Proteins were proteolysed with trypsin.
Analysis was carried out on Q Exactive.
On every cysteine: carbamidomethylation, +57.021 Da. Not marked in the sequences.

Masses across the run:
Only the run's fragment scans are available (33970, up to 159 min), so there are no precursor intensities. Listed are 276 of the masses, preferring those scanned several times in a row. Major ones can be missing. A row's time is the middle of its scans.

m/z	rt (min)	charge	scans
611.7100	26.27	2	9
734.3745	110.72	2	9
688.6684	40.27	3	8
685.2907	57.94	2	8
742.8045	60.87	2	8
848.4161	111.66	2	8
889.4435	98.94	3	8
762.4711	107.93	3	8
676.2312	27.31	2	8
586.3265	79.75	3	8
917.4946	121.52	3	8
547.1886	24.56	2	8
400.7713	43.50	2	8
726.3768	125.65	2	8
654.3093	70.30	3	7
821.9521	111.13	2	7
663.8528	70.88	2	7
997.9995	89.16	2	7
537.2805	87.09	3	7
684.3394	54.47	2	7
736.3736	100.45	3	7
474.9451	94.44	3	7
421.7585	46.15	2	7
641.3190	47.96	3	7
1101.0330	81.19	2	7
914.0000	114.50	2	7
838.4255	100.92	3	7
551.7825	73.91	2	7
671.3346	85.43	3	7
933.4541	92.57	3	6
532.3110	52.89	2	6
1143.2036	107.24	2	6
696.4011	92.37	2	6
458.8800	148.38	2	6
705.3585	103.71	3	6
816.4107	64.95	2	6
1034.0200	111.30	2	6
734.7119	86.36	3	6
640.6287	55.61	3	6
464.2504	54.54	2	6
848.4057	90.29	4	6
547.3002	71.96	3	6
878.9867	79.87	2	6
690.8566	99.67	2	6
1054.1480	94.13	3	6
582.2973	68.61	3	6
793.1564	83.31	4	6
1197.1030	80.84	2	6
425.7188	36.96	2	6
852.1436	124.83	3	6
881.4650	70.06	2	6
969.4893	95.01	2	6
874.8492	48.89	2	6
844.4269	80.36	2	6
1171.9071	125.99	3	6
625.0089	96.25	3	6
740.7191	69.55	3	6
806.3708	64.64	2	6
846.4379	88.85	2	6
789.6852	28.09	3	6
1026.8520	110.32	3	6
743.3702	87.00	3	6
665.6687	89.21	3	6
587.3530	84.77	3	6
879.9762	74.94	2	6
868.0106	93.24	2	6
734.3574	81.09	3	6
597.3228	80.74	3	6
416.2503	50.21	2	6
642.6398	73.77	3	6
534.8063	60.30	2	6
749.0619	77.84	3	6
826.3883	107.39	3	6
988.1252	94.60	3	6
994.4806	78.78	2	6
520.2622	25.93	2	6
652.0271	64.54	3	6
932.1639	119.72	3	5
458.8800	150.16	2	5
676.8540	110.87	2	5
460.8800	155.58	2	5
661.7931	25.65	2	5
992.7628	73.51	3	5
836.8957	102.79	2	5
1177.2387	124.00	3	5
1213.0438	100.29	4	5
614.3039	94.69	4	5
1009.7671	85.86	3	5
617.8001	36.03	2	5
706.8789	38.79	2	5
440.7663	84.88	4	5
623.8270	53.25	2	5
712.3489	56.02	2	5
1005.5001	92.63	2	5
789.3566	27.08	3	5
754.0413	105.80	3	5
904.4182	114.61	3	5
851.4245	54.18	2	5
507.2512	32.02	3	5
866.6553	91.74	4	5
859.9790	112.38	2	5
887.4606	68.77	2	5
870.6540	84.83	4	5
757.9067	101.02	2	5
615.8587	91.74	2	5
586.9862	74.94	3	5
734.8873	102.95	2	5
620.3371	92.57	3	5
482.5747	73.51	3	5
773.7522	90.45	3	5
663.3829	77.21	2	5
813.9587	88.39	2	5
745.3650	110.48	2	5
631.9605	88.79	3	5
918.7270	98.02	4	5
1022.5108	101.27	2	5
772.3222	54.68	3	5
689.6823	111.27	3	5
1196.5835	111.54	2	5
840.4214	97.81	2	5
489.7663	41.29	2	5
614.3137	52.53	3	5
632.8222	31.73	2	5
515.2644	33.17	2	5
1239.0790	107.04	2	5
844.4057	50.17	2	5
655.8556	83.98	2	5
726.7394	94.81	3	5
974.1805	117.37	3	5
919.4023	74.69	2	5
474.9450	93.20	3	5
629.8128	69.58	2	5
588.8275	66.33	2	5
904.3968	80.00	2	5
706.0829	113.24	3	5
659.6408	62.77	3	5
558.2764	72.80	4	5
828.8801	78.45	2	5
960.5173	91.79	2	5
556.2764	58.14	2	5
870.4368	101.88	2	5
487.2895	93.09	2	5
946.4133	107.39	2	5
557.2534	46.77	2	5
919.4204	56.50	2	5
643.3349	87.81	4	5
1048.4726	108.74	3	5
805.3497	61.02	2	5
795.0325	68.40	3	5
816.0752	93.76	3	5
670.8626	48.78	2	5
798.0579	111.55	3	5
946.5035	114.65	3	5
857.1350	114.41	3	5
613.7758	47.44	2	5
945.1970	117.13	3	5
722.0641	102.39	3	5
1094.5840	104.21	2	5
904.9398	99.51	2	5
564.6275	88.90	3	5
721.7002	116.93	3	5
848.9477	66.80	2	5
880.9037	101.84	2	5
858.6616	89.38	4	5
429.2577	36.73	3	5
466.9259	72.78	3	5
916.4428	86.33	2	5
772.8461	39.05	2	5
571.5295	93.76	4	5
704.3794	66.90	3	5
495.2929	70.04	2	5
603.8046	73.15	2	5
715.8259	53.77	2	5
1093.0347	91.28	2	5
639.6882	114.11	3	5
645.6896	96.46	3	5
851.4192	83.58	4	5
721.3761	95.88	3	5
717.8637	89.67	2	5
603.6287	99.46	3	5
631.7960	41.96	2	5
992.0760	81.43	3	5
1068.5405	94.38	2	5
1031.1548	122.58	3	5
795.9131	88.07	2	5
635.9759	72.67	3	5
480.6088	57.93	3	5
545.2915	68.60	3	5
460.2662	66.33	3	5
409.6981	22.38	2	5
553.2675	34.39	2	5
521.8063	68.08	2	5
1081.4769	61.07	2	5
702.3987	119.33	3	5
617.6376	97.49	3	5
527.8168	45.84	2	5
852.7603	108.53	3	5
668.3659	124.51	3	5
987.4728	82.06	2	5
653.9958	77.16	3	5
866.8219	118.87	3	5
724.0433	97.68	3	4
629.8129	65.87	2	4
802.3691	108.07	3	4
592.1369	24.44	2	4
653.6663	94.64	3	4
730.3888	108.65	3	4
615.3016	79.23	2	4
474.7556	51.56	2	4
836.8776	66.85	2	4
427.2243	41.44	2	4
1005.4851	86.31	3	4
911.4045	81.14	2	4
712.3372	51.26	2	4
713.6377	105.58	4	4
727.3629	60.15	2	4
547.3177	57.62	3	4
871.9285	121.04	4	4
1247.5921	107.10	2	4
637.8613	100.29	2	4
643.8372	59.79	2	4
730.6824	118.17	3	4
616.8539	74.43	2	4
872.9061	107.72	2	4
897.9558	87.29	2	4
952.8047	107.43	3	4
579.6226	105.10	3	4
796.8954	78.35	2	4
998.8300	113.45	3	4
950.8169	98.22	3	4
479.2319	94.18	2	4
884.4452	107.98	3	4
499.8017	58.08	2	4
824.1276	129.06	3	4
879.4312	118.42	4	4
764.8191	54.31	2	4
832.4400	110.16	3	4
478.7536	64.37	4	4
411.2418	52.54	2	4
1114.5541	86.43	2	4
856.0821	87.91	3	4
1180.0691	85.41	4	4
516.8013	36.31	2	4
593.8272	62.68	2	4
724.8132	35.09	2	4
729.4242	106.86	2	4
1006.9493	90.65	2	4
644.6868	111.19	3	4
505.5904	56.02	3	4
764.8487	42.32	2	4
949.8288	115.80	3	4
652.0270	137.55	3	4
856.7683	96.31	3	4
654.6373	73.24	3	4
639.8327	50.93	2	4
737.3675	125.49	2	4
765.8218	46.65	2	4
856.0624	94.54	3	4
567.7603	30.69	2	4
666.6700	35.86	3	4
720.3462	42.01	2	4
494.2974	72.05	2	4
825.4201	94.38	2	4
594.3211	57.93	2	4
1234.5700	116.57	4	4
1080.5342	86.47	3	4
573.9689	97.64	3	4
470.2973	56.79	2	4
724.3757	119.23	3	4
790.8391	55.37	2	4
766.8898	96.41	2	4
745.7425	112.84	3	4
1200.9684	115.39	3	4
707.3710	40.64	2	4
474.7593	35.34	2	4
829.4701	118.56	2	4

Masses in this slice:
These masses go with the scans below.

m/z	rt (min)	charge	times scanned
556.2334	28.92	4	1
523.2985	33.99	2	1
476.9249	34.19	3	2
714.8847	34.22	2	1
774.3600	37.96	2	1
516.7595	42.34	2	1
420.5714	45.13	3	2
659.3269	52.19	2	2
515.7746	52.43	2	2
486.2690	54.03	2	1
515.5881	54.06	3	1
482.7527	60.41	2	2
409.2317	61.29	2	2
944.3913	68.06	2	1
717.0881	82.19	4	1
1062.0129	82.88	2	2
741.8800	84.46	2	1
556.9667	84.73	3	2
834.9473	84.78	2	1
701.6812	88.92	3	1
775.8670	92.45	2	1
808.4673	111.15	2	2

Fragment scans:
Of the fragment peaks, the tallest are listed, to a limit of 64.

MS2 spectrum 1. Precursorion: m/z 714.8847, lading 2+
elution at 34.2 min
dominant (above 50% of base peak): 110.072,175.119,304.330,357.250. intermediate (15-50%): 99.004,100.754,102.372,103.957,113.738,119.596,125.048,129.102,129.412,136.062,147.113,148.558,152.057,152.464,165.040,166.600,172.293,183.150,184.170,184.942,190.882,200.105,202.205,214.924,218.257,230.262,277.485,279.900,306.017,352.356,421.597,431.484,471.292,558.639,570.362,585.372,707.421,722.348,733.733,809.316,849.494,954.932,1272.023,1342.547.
Interpretation: LEEHAAAHVNPLK
P(correct): 99%
Fragment matches: y1 147.11, y3 357.25, y4 471.29, y5 570.36, y6 707.42, y8 849.49, b7 722.35, y1-H2O 129.10, Imm-H 110.07

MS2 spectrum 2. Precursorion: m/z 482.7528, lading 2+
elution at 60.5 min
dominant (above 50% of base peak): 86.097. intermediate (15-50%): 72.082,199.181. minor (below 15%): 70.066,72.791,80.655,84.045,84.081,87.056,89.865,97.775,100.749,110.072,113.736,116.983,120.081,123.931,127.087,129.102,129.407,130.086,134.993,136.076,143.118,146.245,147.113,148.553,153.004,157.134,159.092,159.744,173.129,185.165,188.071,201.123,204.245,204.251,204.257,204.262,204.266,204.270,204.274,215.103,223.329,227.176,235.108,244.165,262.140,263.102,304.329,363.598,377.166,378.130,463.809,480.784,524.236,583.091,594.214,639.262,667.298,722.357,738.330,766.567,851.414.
Interpretation: ILVDFDDK
P(correct): 99%
Fragment matches: y1 147.11, y2 262.14, y3 377.17, y4 524.24, y5 639.26, y6 738.33, y7 851.41, b2 227.18, y1-H2O 129.10, y1-NH3 130.09, a2 199.18, int VD 215.10, int DF-CO 235.11, int DF 263.10, int DFD 378.13, Imm-V 72.08, Imm-K-NH3 84.08, Imm-L/I 86.10, Imm-F 120.08

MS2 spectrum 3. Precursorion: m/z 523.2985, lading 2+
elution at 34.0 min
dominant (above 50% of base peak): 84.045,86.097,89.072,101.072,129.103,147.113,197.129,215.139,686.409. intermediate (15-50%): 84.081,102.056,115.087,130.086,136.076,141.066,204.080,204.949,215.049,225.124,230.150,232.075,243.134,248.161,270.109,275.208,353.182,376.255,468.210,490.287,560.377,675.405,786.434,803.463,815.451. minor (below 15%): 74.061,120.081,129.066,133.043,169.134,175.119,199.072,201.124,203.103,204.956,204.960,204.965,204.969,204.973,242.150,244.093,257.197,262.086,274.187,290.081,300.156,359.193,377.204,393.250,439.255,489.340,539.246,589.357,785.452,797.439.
Interpretation: ELQDALTKK
P(correct): 99%
Fragment matches: y1 147.11, y2 275.21, y3 376.26, y4 489.34, y5 560.38, y6 675.41, y7 803.46, b2 243.13, y1-H2O 129.10, y1-NH3 130.09, y2-H2O 257.20, y7-H2O 785.45, y7-NH3 786.43, b2-H2O 225.12, b3-H2O 353.18, b4-H2O 468.21, b5-H2O 539.25, a1 102.06, a2 215.14, int DAL 300.16, Imm-T 74.06, Imm-E-H2O 84.05, Imm-K-NH3 84.08, Imm-L/I 86.10, Imm-Q 101.07

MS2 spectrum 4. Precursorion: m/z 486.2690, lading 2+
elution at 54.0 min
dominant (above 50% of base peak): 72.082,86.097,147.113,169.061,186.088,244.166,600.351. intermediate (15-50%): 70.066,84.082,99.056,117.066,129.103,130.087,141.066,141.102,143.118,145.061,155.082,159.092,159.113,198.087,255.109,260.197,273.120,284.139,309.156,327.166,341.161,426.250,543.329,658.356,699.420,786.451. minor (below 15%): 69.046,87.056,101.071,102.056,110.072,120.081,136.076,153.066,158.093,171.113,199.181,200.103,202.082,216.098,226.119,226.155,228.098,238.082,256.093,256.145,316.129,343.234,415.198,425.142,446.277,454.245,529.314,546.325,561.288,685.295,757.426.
Interpretation: ANSVGPWIK
P(correct): 99%
Fragment matches: y1 147.11, y2 260.20, y3 446.28, y4 543.33, y5 600.35, y6 699.42, y7 786.45, b2 186.09, b3 273.12, y1-H2O 129.10, y1-NH3 130.09, b2-NH3 169.06, b3-H2O 255.11, b3-NH3 256.09, a2 158.09, int GP 155.08, int NS 202.08, int PW-CO 256.15, int PW 284.14, int GPW 341.16, int GPWI 454.25, Imm-P 70.07, Imm-V 72.08, Imm-K-NH3 84.08, Imm-L/I 86.10, Imm-N 87.06, Imm-W 159.09

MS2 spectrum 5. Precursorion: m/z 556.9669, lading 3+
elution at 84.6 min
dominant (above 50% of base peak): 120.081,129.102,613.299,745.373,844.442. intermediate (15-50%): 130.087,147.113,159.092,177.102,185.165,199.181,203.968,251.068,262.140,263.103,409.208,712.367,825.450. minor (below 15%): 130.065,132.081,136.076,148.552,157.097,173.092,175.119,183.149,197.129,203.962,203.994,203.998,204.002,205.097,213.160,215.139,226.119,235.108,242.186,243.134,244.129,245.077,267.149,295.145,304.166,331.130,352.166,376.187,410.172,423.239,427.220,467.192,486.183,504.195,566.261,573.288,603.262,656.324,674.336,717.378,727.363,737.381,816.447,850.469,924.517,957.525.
Interpretation: KLESDTAVIVGFFDK
P(correct): 99%
Fragment matches: y1 147.11, y2 262.14, y3 409.21, y5 613.30, y6 712.37, y7 825.45, y8 924.52, b2 242.19, b5 573.29, b6 674.34, b7 745.37, b8 844.44, b9 957.53, y1-H2O 129.10, y1-NH3 130.09, y2-H2O 244.13, b6-H2O 656.32, b7-H2O 727.36, a7 717.38, a8 816.45, int VG 157.10, int TA 173.09, int GF-CO 177.10, int VI-CO 185.17, int GF 205.10, int VI 213.16, int LE-CO 215.14, int FD-CO 235.11, int LE 243.13, int FD 263.10, int FF-CO 267.15, int FF 295.15, int VGF 304.17, int GFF 352.17, int FFD 410.17, int GFFD 467.19, Imm-F 120.08

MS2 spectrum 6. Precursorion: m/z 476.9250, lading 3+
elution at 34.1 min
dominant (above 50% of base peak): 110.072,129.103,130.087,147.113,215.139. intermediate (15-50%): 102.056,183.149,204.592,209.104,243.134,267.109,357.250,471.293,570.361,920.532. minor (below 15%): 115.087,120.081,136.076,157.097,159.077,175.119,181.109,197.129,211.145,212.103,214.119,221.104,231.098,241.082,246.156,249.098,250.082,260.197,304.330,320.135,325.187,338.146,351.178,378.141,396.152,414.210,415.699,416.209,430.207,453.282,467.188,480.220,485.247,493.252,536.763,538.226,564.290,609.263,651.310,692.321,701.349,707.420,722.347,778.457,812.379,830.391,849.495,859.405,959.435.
Same neutral mass as scan 1, at another charge and at about the same time. Recurring here: that scan's b7, y1, y3, y4, y5, y6 and y8.
Interpretation: LEEHAAAHVNPLK
P(correct): 99%
Fragment matches: y1 147.11, y2 260.20, y3 357.25, y4 471.29, y5 570.36, y6 707.42, y7 778.46, y8 849.50, y9 920.53, b2 243.13, b6 651.31, b7 722.35, b8 859.41, b8++ 430.21, b10++ 536.76, y1-H2O 129.10, y1-NH3 130.09, y4-H2O 453.28, a2 215.14, int HA-CO 181.11, int PL-CO 183.15, int HA 209.10, int PL 211.15, int NP 212.10, int VN 214.12, int EH-H2O 249.10, int EH 267.11, int EHA-H2O 320.14, int NPL 325.19, int EHA 338.15, int HVN 351.18, int EEH-H2O 378.14, int EEH 396.15, int EEHA 467.19, Imm-E 102.06, Imm-H 110.07

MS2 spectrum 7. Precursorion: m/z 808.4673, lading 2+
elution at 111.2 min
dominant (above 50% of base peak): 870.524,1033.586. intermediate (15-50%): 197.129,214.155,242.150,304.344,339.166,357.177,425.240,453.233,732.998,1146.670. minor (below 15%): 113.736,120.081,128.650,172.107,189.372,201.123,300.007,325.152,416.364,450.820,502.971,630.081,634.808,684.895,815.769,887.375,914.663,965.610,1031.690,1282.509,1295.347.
Interpretation: QLDILYPMILAVAR
P(correct): 90%
Fragment matches: y8 870.52, y9 1033.59, y10 1146.67, b2 242.15, b3 357.18, b3-H2O 339.17, b4-NH3 453.23, a2 214.16

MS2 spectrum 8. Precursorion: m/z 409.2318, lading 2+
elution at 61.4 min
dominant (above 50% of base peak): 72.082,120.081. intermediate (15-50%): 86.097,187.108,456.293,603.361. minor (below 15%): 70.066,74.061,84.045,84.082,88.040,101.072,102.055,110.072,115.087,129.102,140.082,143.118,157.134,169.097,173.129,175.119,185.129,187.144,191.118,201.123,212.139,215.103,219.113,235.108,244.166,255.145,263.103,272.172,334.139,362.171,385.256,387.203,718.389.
Interpretation: VDFALPR
P(correct): 99%
Fragment matches: y1 175.12, y2 272.17, y3 385.26, y4 456.29, y5 603.36, y6 718.39, b2 215.10, b3 362.17, y2-NH3 255.15, a2 187.11, int AL-CO 157.13, int AL 185.13, int FA-CO 191.12, int FA 219.11, int DF-CO 235.11, int DF 263.10, int DFA 334.14, Imm-P 70.07, Imm-V 72.08, Imm-L/I 86.10, Imm-D 88.04, Imm-F 120.08

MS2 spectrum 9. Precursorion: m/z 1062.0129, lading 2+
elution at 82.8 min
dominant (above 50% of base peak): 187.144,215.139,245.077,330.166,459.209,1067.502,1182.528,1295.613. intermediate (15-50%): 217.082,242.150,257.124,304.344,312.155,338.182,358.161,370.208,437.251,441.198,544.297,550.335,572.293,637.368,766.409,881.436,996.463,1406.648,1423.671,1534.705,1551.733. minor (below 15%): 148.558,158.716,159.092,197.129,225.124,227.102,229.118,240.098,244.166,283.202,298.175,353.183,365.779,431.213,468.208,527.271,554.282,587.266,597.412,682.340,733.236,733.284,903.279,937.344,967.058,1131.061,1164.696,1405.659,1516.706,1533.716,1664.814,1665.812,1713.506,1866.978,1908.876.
Interpretation: TLDEIQQLDADDESLVRY
P(correct): 99%
Fragment matches: y2 338.18, y3 437.25, y4 550.34, y5 637.37, y6 766.41, y7 881.44, y8 996.46, y9 1067.50, y10 1182.53, y11 1295.61, y12 1423.67, y13 1551.73, y14 1664.81, y16 1908.88, b2 215.14, b3 330.17, b4 459.21, b5 572.29, y12-H2O 1405.66, y12-NH3 1406.65, y13-H2O 1533.72, y13-NH3 1534.71, b2-H2O 197.13, b3-H2O 312.16, b4-H2O 441.20, b5-H2O 554.28, b6-H2O 682.34, a2 187.14, a4 431.21, a5 544.30, int ES 217.08, int LD 229.12, int IQ 242.15, int DE 245.08, int QQ 257.12, int LDE 358.16, int IQQ 370.21, y14 13C 1665.81

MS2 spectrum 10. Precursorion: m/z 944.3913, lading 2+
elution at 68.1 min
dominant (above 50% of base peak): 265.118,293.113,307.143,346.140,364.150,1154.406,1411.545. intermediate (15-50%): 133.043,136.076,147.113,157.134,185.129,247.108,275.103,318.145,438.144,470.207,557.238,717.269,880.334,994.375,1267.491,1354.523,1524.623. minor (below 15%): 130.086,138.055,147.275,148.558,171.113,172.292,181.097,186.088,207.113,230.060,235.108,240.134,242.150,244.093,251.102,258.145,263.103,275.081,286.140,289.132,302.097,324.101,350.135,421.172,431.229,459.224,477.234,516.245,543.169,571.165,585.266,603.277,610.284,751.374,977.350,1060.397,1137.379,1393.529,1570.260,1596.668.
Interpretation: EYALGSLCNYCSYCK
P(correct): 99%
Fragment matches: y1 147.11, y2 307.14, y3 470.21, y4 557.24, y5 717.27, y6 880.33, y7 994.38, y8 1154.41, y9 1267.49, y10 1354.52, y11 1411.55, y12 1524.62, b2 293.11, b3 364.15, b4 477.23, y1-NH3 130.09, y2-H2O 289.13, y7-NH3 977.35, y8-NH3 1137.38, y11-H2O 1393.53, b2-H2O 275.10, b3-H2O 346.14, b4-H2O 459.22, b5-H2O 516.25, b6-H2O 603.28, a2 265.12, int AL-CO 157.13, int LG 171.11, int AL 185.13, int YA-CO 207.11, int YA 235.11, int LGS-H2O 240.13, int ALG 242.15, int SY 251.10, int LGS 258.15, int CN 275.08, int YC 324.10, int CNY 438.14, int CSYC 571.17, Imm-C(cam) 133.04, Imm-Y 136.08

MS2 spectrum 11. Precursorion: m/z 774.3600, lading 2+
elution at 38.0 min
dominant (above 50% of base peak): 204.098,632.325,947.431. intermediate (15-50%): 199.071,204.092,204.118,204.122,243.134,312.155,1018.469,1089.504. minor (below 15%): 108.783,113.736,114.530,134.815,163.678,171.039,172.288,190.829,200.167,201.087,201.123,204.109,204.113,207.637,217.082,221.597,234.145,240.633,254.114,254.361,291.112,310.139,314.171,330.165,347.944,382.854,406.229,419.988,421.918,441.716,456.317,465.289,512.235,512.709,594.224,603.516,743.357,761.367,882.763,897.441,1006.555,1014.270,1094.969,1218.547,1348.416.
Interpretation: ESLEAAGEEPETASK
P(correct): 99%
Fragment matches: y2 234.15, y4 406.23, y6 632.33, y7 761.37, y9 947.43, y10 1018.47, y11 1089.50, y12 1218.55, b2 217.08, b3 330.17, y7-H2O 743.36, b2-H2O 199.07, b3-H2O 312.16, b5-H2O 512.24, int EA 201.09, int SL 201.12, int LE 243.13, int LEA 314.17

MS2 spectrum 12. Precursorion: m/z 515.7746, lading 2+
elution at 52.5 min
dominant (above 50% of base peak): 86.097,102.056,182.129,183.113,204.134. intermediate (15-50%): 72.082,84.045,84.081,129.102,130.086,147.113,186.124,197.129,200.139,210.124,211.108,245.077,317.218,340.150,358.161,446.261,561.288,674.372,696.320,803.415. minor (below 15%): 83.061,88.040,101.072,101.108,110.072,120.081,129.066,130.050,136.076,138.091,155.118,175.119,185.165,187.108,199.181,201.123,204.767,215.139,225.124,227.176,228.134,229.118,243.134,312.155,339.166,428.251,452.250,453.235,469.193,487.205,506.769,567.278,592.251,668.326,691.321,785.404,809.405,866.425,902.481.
Interpretation: no confident match

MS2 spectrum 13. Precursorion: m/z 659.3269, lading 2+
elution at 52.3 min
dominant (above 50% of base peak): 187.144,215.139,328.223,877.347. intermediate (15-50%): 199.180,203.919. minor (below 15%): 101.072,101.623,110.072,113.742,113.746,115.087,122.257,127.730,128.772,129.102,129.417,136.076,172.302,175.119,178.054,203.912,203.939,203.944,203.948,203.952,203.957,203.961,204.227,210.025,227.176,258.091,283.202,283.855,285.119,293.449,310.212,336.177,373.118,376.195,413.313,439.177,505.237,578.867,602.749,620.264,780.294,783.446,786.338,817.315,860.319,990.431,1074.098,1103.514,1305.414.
Interpretation: TILIPCDENSR
P(correct): 99%
Fragment matches: y1 175.12, y3 376.20, y4 505.24, y5 620.26, y6 780.29, y7 877.35, y7++ 439.18, y8 990.43, y9 1103.51, b2 215.14, b3 328.22, y7-NH3 860.32, b3-H2O 310.21, a2 187.14, int IL-CO 199.18, int IL 227.18, int PC 258.09, int PCD 373.12

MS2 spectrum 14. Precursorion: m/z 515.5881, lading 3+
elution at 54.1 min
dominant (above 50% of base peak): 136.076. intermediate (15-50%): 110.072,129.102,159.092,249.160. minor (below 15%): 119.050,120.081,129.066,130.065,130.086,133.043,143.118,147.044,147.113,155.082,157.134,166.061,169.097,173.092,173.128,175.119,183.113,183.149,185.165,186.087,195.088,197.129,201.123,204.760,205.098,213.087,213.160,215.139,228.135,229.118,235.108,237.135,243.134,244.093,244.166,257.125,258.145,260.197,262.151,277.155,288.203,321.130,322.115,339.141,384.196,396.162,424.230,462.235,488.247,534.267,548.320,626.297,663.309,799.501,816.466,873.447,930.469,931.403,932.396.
Interpretation: YISNHGPLSNWEK
P(correct): 99%
Fragment matches: y1 147.11, y3 462.24, y5 663.31, y7 873.45, y8 930.47, y9++ 534.27, b2 277.16, y1-H2O 129.10, y1-NH3 130.09, y2-H2O 258.15, b11-H2O++ 626.30, a2 249.16, int GP 155.08, int IS-CO 173.13, int IS-H2O 183.11, int HG 195.09, int IS 201.12, int SNH-H2O 321.13, int SNH 339.14, int SNHG 396.16, Imm-H 110.07, Imm-Y 136.08, Imm-W 159.09

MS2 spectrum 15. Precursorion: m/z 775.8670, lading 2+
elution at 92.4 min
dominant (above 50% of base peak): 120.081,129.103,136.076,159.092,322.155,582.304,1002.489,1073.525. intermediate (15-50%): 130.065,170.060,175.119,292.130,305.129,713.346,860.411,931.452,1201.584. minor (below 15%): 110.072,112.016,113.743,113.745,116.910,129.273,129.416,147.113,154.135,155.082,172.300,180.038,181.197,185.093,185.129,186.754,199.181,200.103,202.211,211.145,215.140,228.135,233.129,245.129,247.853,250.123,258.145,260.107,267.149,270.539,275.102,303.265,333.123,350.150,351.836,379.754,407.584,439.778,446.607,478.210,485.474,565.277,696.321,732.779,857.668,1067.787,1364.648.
Interpretation: WYQAAAFMPFYR
P(correct): 99%
Fragment matches: y1 175.12, y4 582.30, y5 713.35, y6 860.41, y7 931.45, y8 1002.49, y9 1073.53, y10 1201.58, y11 1364.65, b2 350.15, b3 478.21, y4-NH3 565.28, y5-NH3 696.32, a2 322.16, int QA 200.10, int PF 245.13, int YQ 292.13, Imm-F 120.08, Imm-Y 136.08, Imm-W 159.09

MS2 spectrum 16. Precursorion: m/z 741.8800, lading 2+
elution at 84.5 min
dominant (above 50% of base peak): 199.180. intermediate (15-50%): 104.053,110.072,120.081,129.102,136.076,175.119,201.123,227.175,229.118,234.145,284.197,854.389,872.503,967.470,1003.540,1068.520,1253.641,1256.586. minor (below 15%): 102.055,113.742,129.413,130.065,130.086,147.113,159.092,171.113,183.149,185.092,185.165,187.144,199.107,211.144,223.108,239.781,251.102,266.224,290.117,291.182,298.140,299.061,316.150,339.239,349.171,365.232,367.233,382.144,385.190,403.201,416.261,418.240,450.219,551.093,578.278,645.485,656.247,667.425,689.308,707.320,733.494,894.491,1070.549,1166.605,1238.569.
Interpretation: LLGMTLFEQTDSK
P(correct): 99%
Fragment matches: y1 147.11, y2 234.15, y3 349.17, y4 450.22, y5 578.28, y6 707.32, y7 854.39, y8 967.47, y9 1068.52, y11 1256.59, b2 227.18, b3 284.20, y1-H2O 129.10, y1-NH3 130.09, y6-H2O 689.31, y11-H2O 1238.57, a2 199.18, int LG 171.11, int GMT 290.12, int LGMT 403.20, Imm-E 102.06, Imm-M 104.05, Imm-F 120.08

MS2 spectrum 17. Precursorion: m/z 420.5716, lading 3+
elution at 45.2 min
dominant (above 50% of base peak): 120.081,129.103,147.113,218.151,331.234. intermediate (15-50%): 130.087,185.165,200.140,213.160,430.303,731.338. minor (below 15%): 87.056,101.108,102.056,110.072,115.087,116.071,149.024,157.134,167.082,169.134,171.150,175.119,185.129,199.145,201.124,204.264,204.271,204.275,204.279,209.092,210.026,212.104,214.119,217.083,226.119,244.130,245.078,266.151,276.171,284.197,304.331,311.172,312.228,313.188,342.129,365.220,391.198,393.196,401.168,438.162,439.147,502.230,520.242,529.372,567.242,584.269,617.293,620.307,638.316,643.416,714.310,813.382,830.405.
Interpretation: FKDEPNVVIAK
P(correct): 99%
Fragment matches: y1 147.11, y2 218.15, y3 331.23, y4 430.30, y5 529.37, y6 643.42, b2 276.17, b3 391.20, b4 520.24, b5 617.29, b6 731.34, b7 830.41, y1-H2O 129.10, y1-NH3 130.09, y2-H2O 200.14, y2-NH3 201.12, b4-H2O 502.23, b6-NH3 714.31, b7-NH3 813.38, int IA-CO 157.13, int VV-CO 171.15, int IA 185.13, int VI-CO 185.17, int VV 199.15, int PN 212.10, int VI 213.16, int NV 214.12, int DE-CO 217.08, int KD 244.13, int DE 245.08, int VIA 284.20, int PNV 311.17, int VVI 312.23, int NVV 313.19, int DEP 342.13, Imm-N 87.06, Imm-K 101.11, Imm-E 102.06, Imm-F 120.08

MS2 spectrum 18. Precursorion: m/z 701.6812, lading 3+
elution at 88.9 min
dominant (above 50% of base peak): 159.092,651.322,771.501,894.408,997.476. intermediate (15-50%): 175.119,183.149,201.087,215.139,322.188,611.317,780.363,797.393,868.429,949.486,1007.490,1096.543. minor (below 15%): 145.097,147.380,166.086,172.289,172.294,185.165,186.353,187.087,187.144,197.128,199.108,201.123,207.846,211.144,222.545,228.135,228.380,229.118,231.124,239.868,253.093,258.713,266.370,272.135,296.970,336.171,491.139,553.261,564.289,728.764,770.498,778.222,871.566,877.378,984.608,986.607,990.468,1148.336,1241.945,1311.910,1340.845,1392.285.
Interpretation: RDPELWAEVLNESNQFR
P(correct): 99%
Fragment matches: y1 175.12, y2 322.19, y4 564.29, y5 651.32, y6 780.36, y7 894.41, y8 1007.49, b2 272.14, b5 611.32, b6 797.39, b7 868.43, b8 997.48, b9 1096.54, y7-NH3 877.38, y8-NH3 990.47, int AE 201.09, int EV-CO 201.12, int LN 228.14, int EV 229.12, Imm-W 159.09

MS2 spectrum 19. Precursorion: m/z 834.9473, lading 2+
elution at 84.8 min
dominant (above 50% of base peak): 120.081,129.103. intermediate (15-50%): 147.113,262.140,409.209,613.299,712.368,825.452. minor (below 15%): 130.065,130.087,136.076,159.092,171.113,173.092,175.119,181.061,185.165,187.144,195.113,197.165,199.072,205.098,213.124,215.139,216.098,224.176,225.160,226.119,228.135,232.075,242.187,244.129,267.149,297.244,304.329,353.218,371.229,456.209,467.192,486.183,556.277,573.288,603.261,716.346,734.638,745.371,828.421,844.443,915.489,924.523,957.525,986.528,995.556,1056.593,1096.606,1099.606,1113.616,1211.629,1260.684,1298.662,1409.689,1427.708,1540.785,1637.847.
The same neutral mass as scan 5, at another charge and at about the same time. Recurring here: that scan's b9, y1, y2, y3, y5, y6, y7 and y8.
Interpretation: KLESDTAVIVGFFDK
P(correct): 99%
Fragment matches: y1 147.11, y2 262.14, y3 409.21, y4 556.28, y5 613.30, y6 712.37, y7 825.45, y8 924.52, y9 995.56, y10 1096.61, y11 1211.63, y12 1298.66, y13 1427.71, y14 1540.79, b2 242.19, b3 371.23, b5 573.29, b7 745.37, b8 844.44, b9 957.53, b10 1056.59, b11 1113.62, b12 1260.68, y1-H2O 129.10, y1-NH3 130.09, y2-H2O 244.13, y13-H2O 1409.69, b2-H2O 224.18, b2-NH3 225.16, b3-H2O 353.22, int AV 171.11, int TA 173.09, int GF 205.10, int GFFD 467.19, Imm-F 120.08

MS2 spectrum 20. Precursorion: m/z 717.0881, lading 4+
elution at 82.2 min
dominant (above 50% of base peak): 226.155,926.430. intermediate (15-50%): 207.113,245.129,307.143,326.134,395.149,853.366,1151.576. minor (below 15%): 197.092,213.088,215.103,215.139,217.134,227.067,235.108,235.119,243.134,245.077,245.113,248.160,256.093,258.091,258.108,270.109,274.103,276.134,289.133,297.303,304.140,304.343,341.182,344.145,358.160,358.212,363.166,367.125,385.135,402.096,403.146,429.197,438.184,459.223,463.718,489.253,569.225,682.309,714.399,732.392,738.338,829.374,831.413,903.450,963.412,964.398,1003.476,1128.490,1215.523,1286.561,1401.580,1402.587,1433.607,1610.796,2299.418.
Interpretation: ALEDASFQPCHPFVDPKPFIMMCK
P(correct): 90%
Fragment matches: y2 307.14, y3 438.18, y4 569.23, y5 682.31, y6 829.37, y7 926.43, y7++ 463.72, y9 1151.58, b4 429.20, y2-H2O 289.13, int DAS-H2O 256.09, int DAS 274.10, int DPK 341.18, int LED 358.16, int PFI 358.21, int SFQ 363.17, int PCH 395.15, int EDAS 403.15, int PFVD 459.22, int PFIM 489.25, int PKPFIM 714.40, int PCHPFV 738.34

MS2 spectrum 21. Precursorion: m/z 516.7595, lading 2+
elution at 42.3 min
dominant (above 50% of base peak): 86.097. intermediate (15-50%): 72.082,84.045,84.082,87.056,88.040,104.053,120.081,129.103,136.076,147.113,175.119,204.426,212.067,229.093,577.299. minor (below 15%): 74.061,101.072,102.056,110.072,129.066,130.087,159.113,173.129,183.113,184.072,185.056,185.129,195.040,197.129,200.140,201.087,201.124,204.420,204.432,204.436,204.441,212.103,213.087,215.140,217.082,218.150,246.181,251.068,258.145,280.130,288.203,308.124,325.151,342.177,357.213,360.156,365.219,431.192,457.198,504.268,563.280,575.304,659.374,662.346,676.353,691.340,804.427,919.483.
Interpretation: NNLNPDFAK
P(correct): 99%
Fragment matches: y1 147.11, y2 218.15, y3 365.22, y5 577.30, y6 691.34, y7 804.43, b2 229.09, b3 342.18, y1-H2O 129.10, y1-NH3 130.09, y2-H2O 200.14, y2-NH3 201.12, b2-NH3 212.07, b3-NH3 325.15, a1 87.06, int PDF 360.16, int PDFA 431.19, Imm-K-NH3 84.08, Imm-L/I 86.10, Imm-D 88.04, Imm-F 120.08

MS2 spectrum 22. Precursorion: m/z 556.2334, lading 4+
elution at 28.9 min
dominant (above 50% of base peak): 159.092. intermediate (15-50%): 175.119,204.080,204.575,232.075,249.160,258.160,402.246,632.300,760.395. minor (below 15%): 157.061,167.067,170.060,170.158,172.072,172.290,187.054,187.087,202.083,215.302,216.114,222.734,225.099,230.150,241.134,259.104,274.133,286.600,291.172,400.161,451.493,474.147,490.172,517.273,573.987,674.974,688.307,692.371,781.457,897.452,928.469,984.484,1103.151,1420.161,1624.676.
Interpretation: CASNGWGNSGSCSHKDDAGVR
P(correct): 99%
Fragment matches: y1 175.12, y4 402.25, y5 517.27, y6 632.30, y7 760.40, y8 897.45, y9 984.48, y13++ 688.31, b2 232.08, b5 490.17, a2 204.08, int NG 172.07, int SN 202.08, int SH 225.10, int SNG 259.10, Imm-W 159.09

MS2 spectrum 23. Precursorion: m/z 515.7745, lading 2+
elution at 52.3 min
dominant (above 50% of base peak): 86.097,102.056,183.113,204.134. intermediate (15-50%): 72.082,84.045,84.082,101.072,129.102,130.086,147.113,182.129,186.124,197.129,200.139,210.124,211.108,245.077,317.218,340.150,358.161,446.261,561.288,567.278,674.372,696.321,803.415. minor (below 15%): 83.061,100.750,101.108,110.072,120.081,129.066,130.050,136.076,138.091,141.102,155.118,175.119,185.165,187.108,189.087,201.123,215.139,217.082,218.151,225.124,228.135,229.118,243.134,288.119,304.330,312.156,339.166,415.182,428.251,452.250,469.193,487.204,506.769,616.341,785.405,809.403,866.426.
Interpretation: no confident match

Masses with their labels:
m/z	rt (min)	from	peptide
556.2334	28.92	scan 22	CASNGWGNSGSCSHKDDAGVR
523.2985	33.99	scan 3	ELQDALTKK
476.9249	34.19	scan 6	LEEHAAAHVNPLK
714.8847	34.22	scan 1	LEEHAAAHVNPLK
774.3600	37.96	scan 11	ESLEAAGEEPETASK
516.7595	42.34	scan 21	NNLNPDFAK
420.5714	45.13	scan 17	FKDEPNVVIAK
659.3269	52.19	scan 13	TILIPCDENSR
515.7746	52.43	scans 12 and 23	not assigned
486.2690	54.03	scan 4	ANSVGPWIK
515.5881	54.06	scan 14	YISNHGPLSNWEK
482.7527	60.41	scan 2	ILVDFDDK
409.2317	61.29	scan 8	VDFALPR
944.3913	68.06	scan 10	EYALGSLCNYCSYCK
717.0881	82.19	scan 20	ALEDASFQPCHPFVDPKPFIMMCK
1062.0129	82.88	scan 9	TLDEIQQLDADDESLVRY
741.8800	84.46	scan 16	LLGMTLFEQTDSK
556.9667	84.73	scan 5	KLESDTAVIVGFFDK
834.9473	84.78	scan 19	KLESDTAVIVGFFDK
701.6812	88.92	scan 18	RDPELWAEVLNESNQFR
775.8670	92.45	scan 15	WYQAAAFMPFYR
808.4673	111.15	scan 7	QLDILYPMILAVAR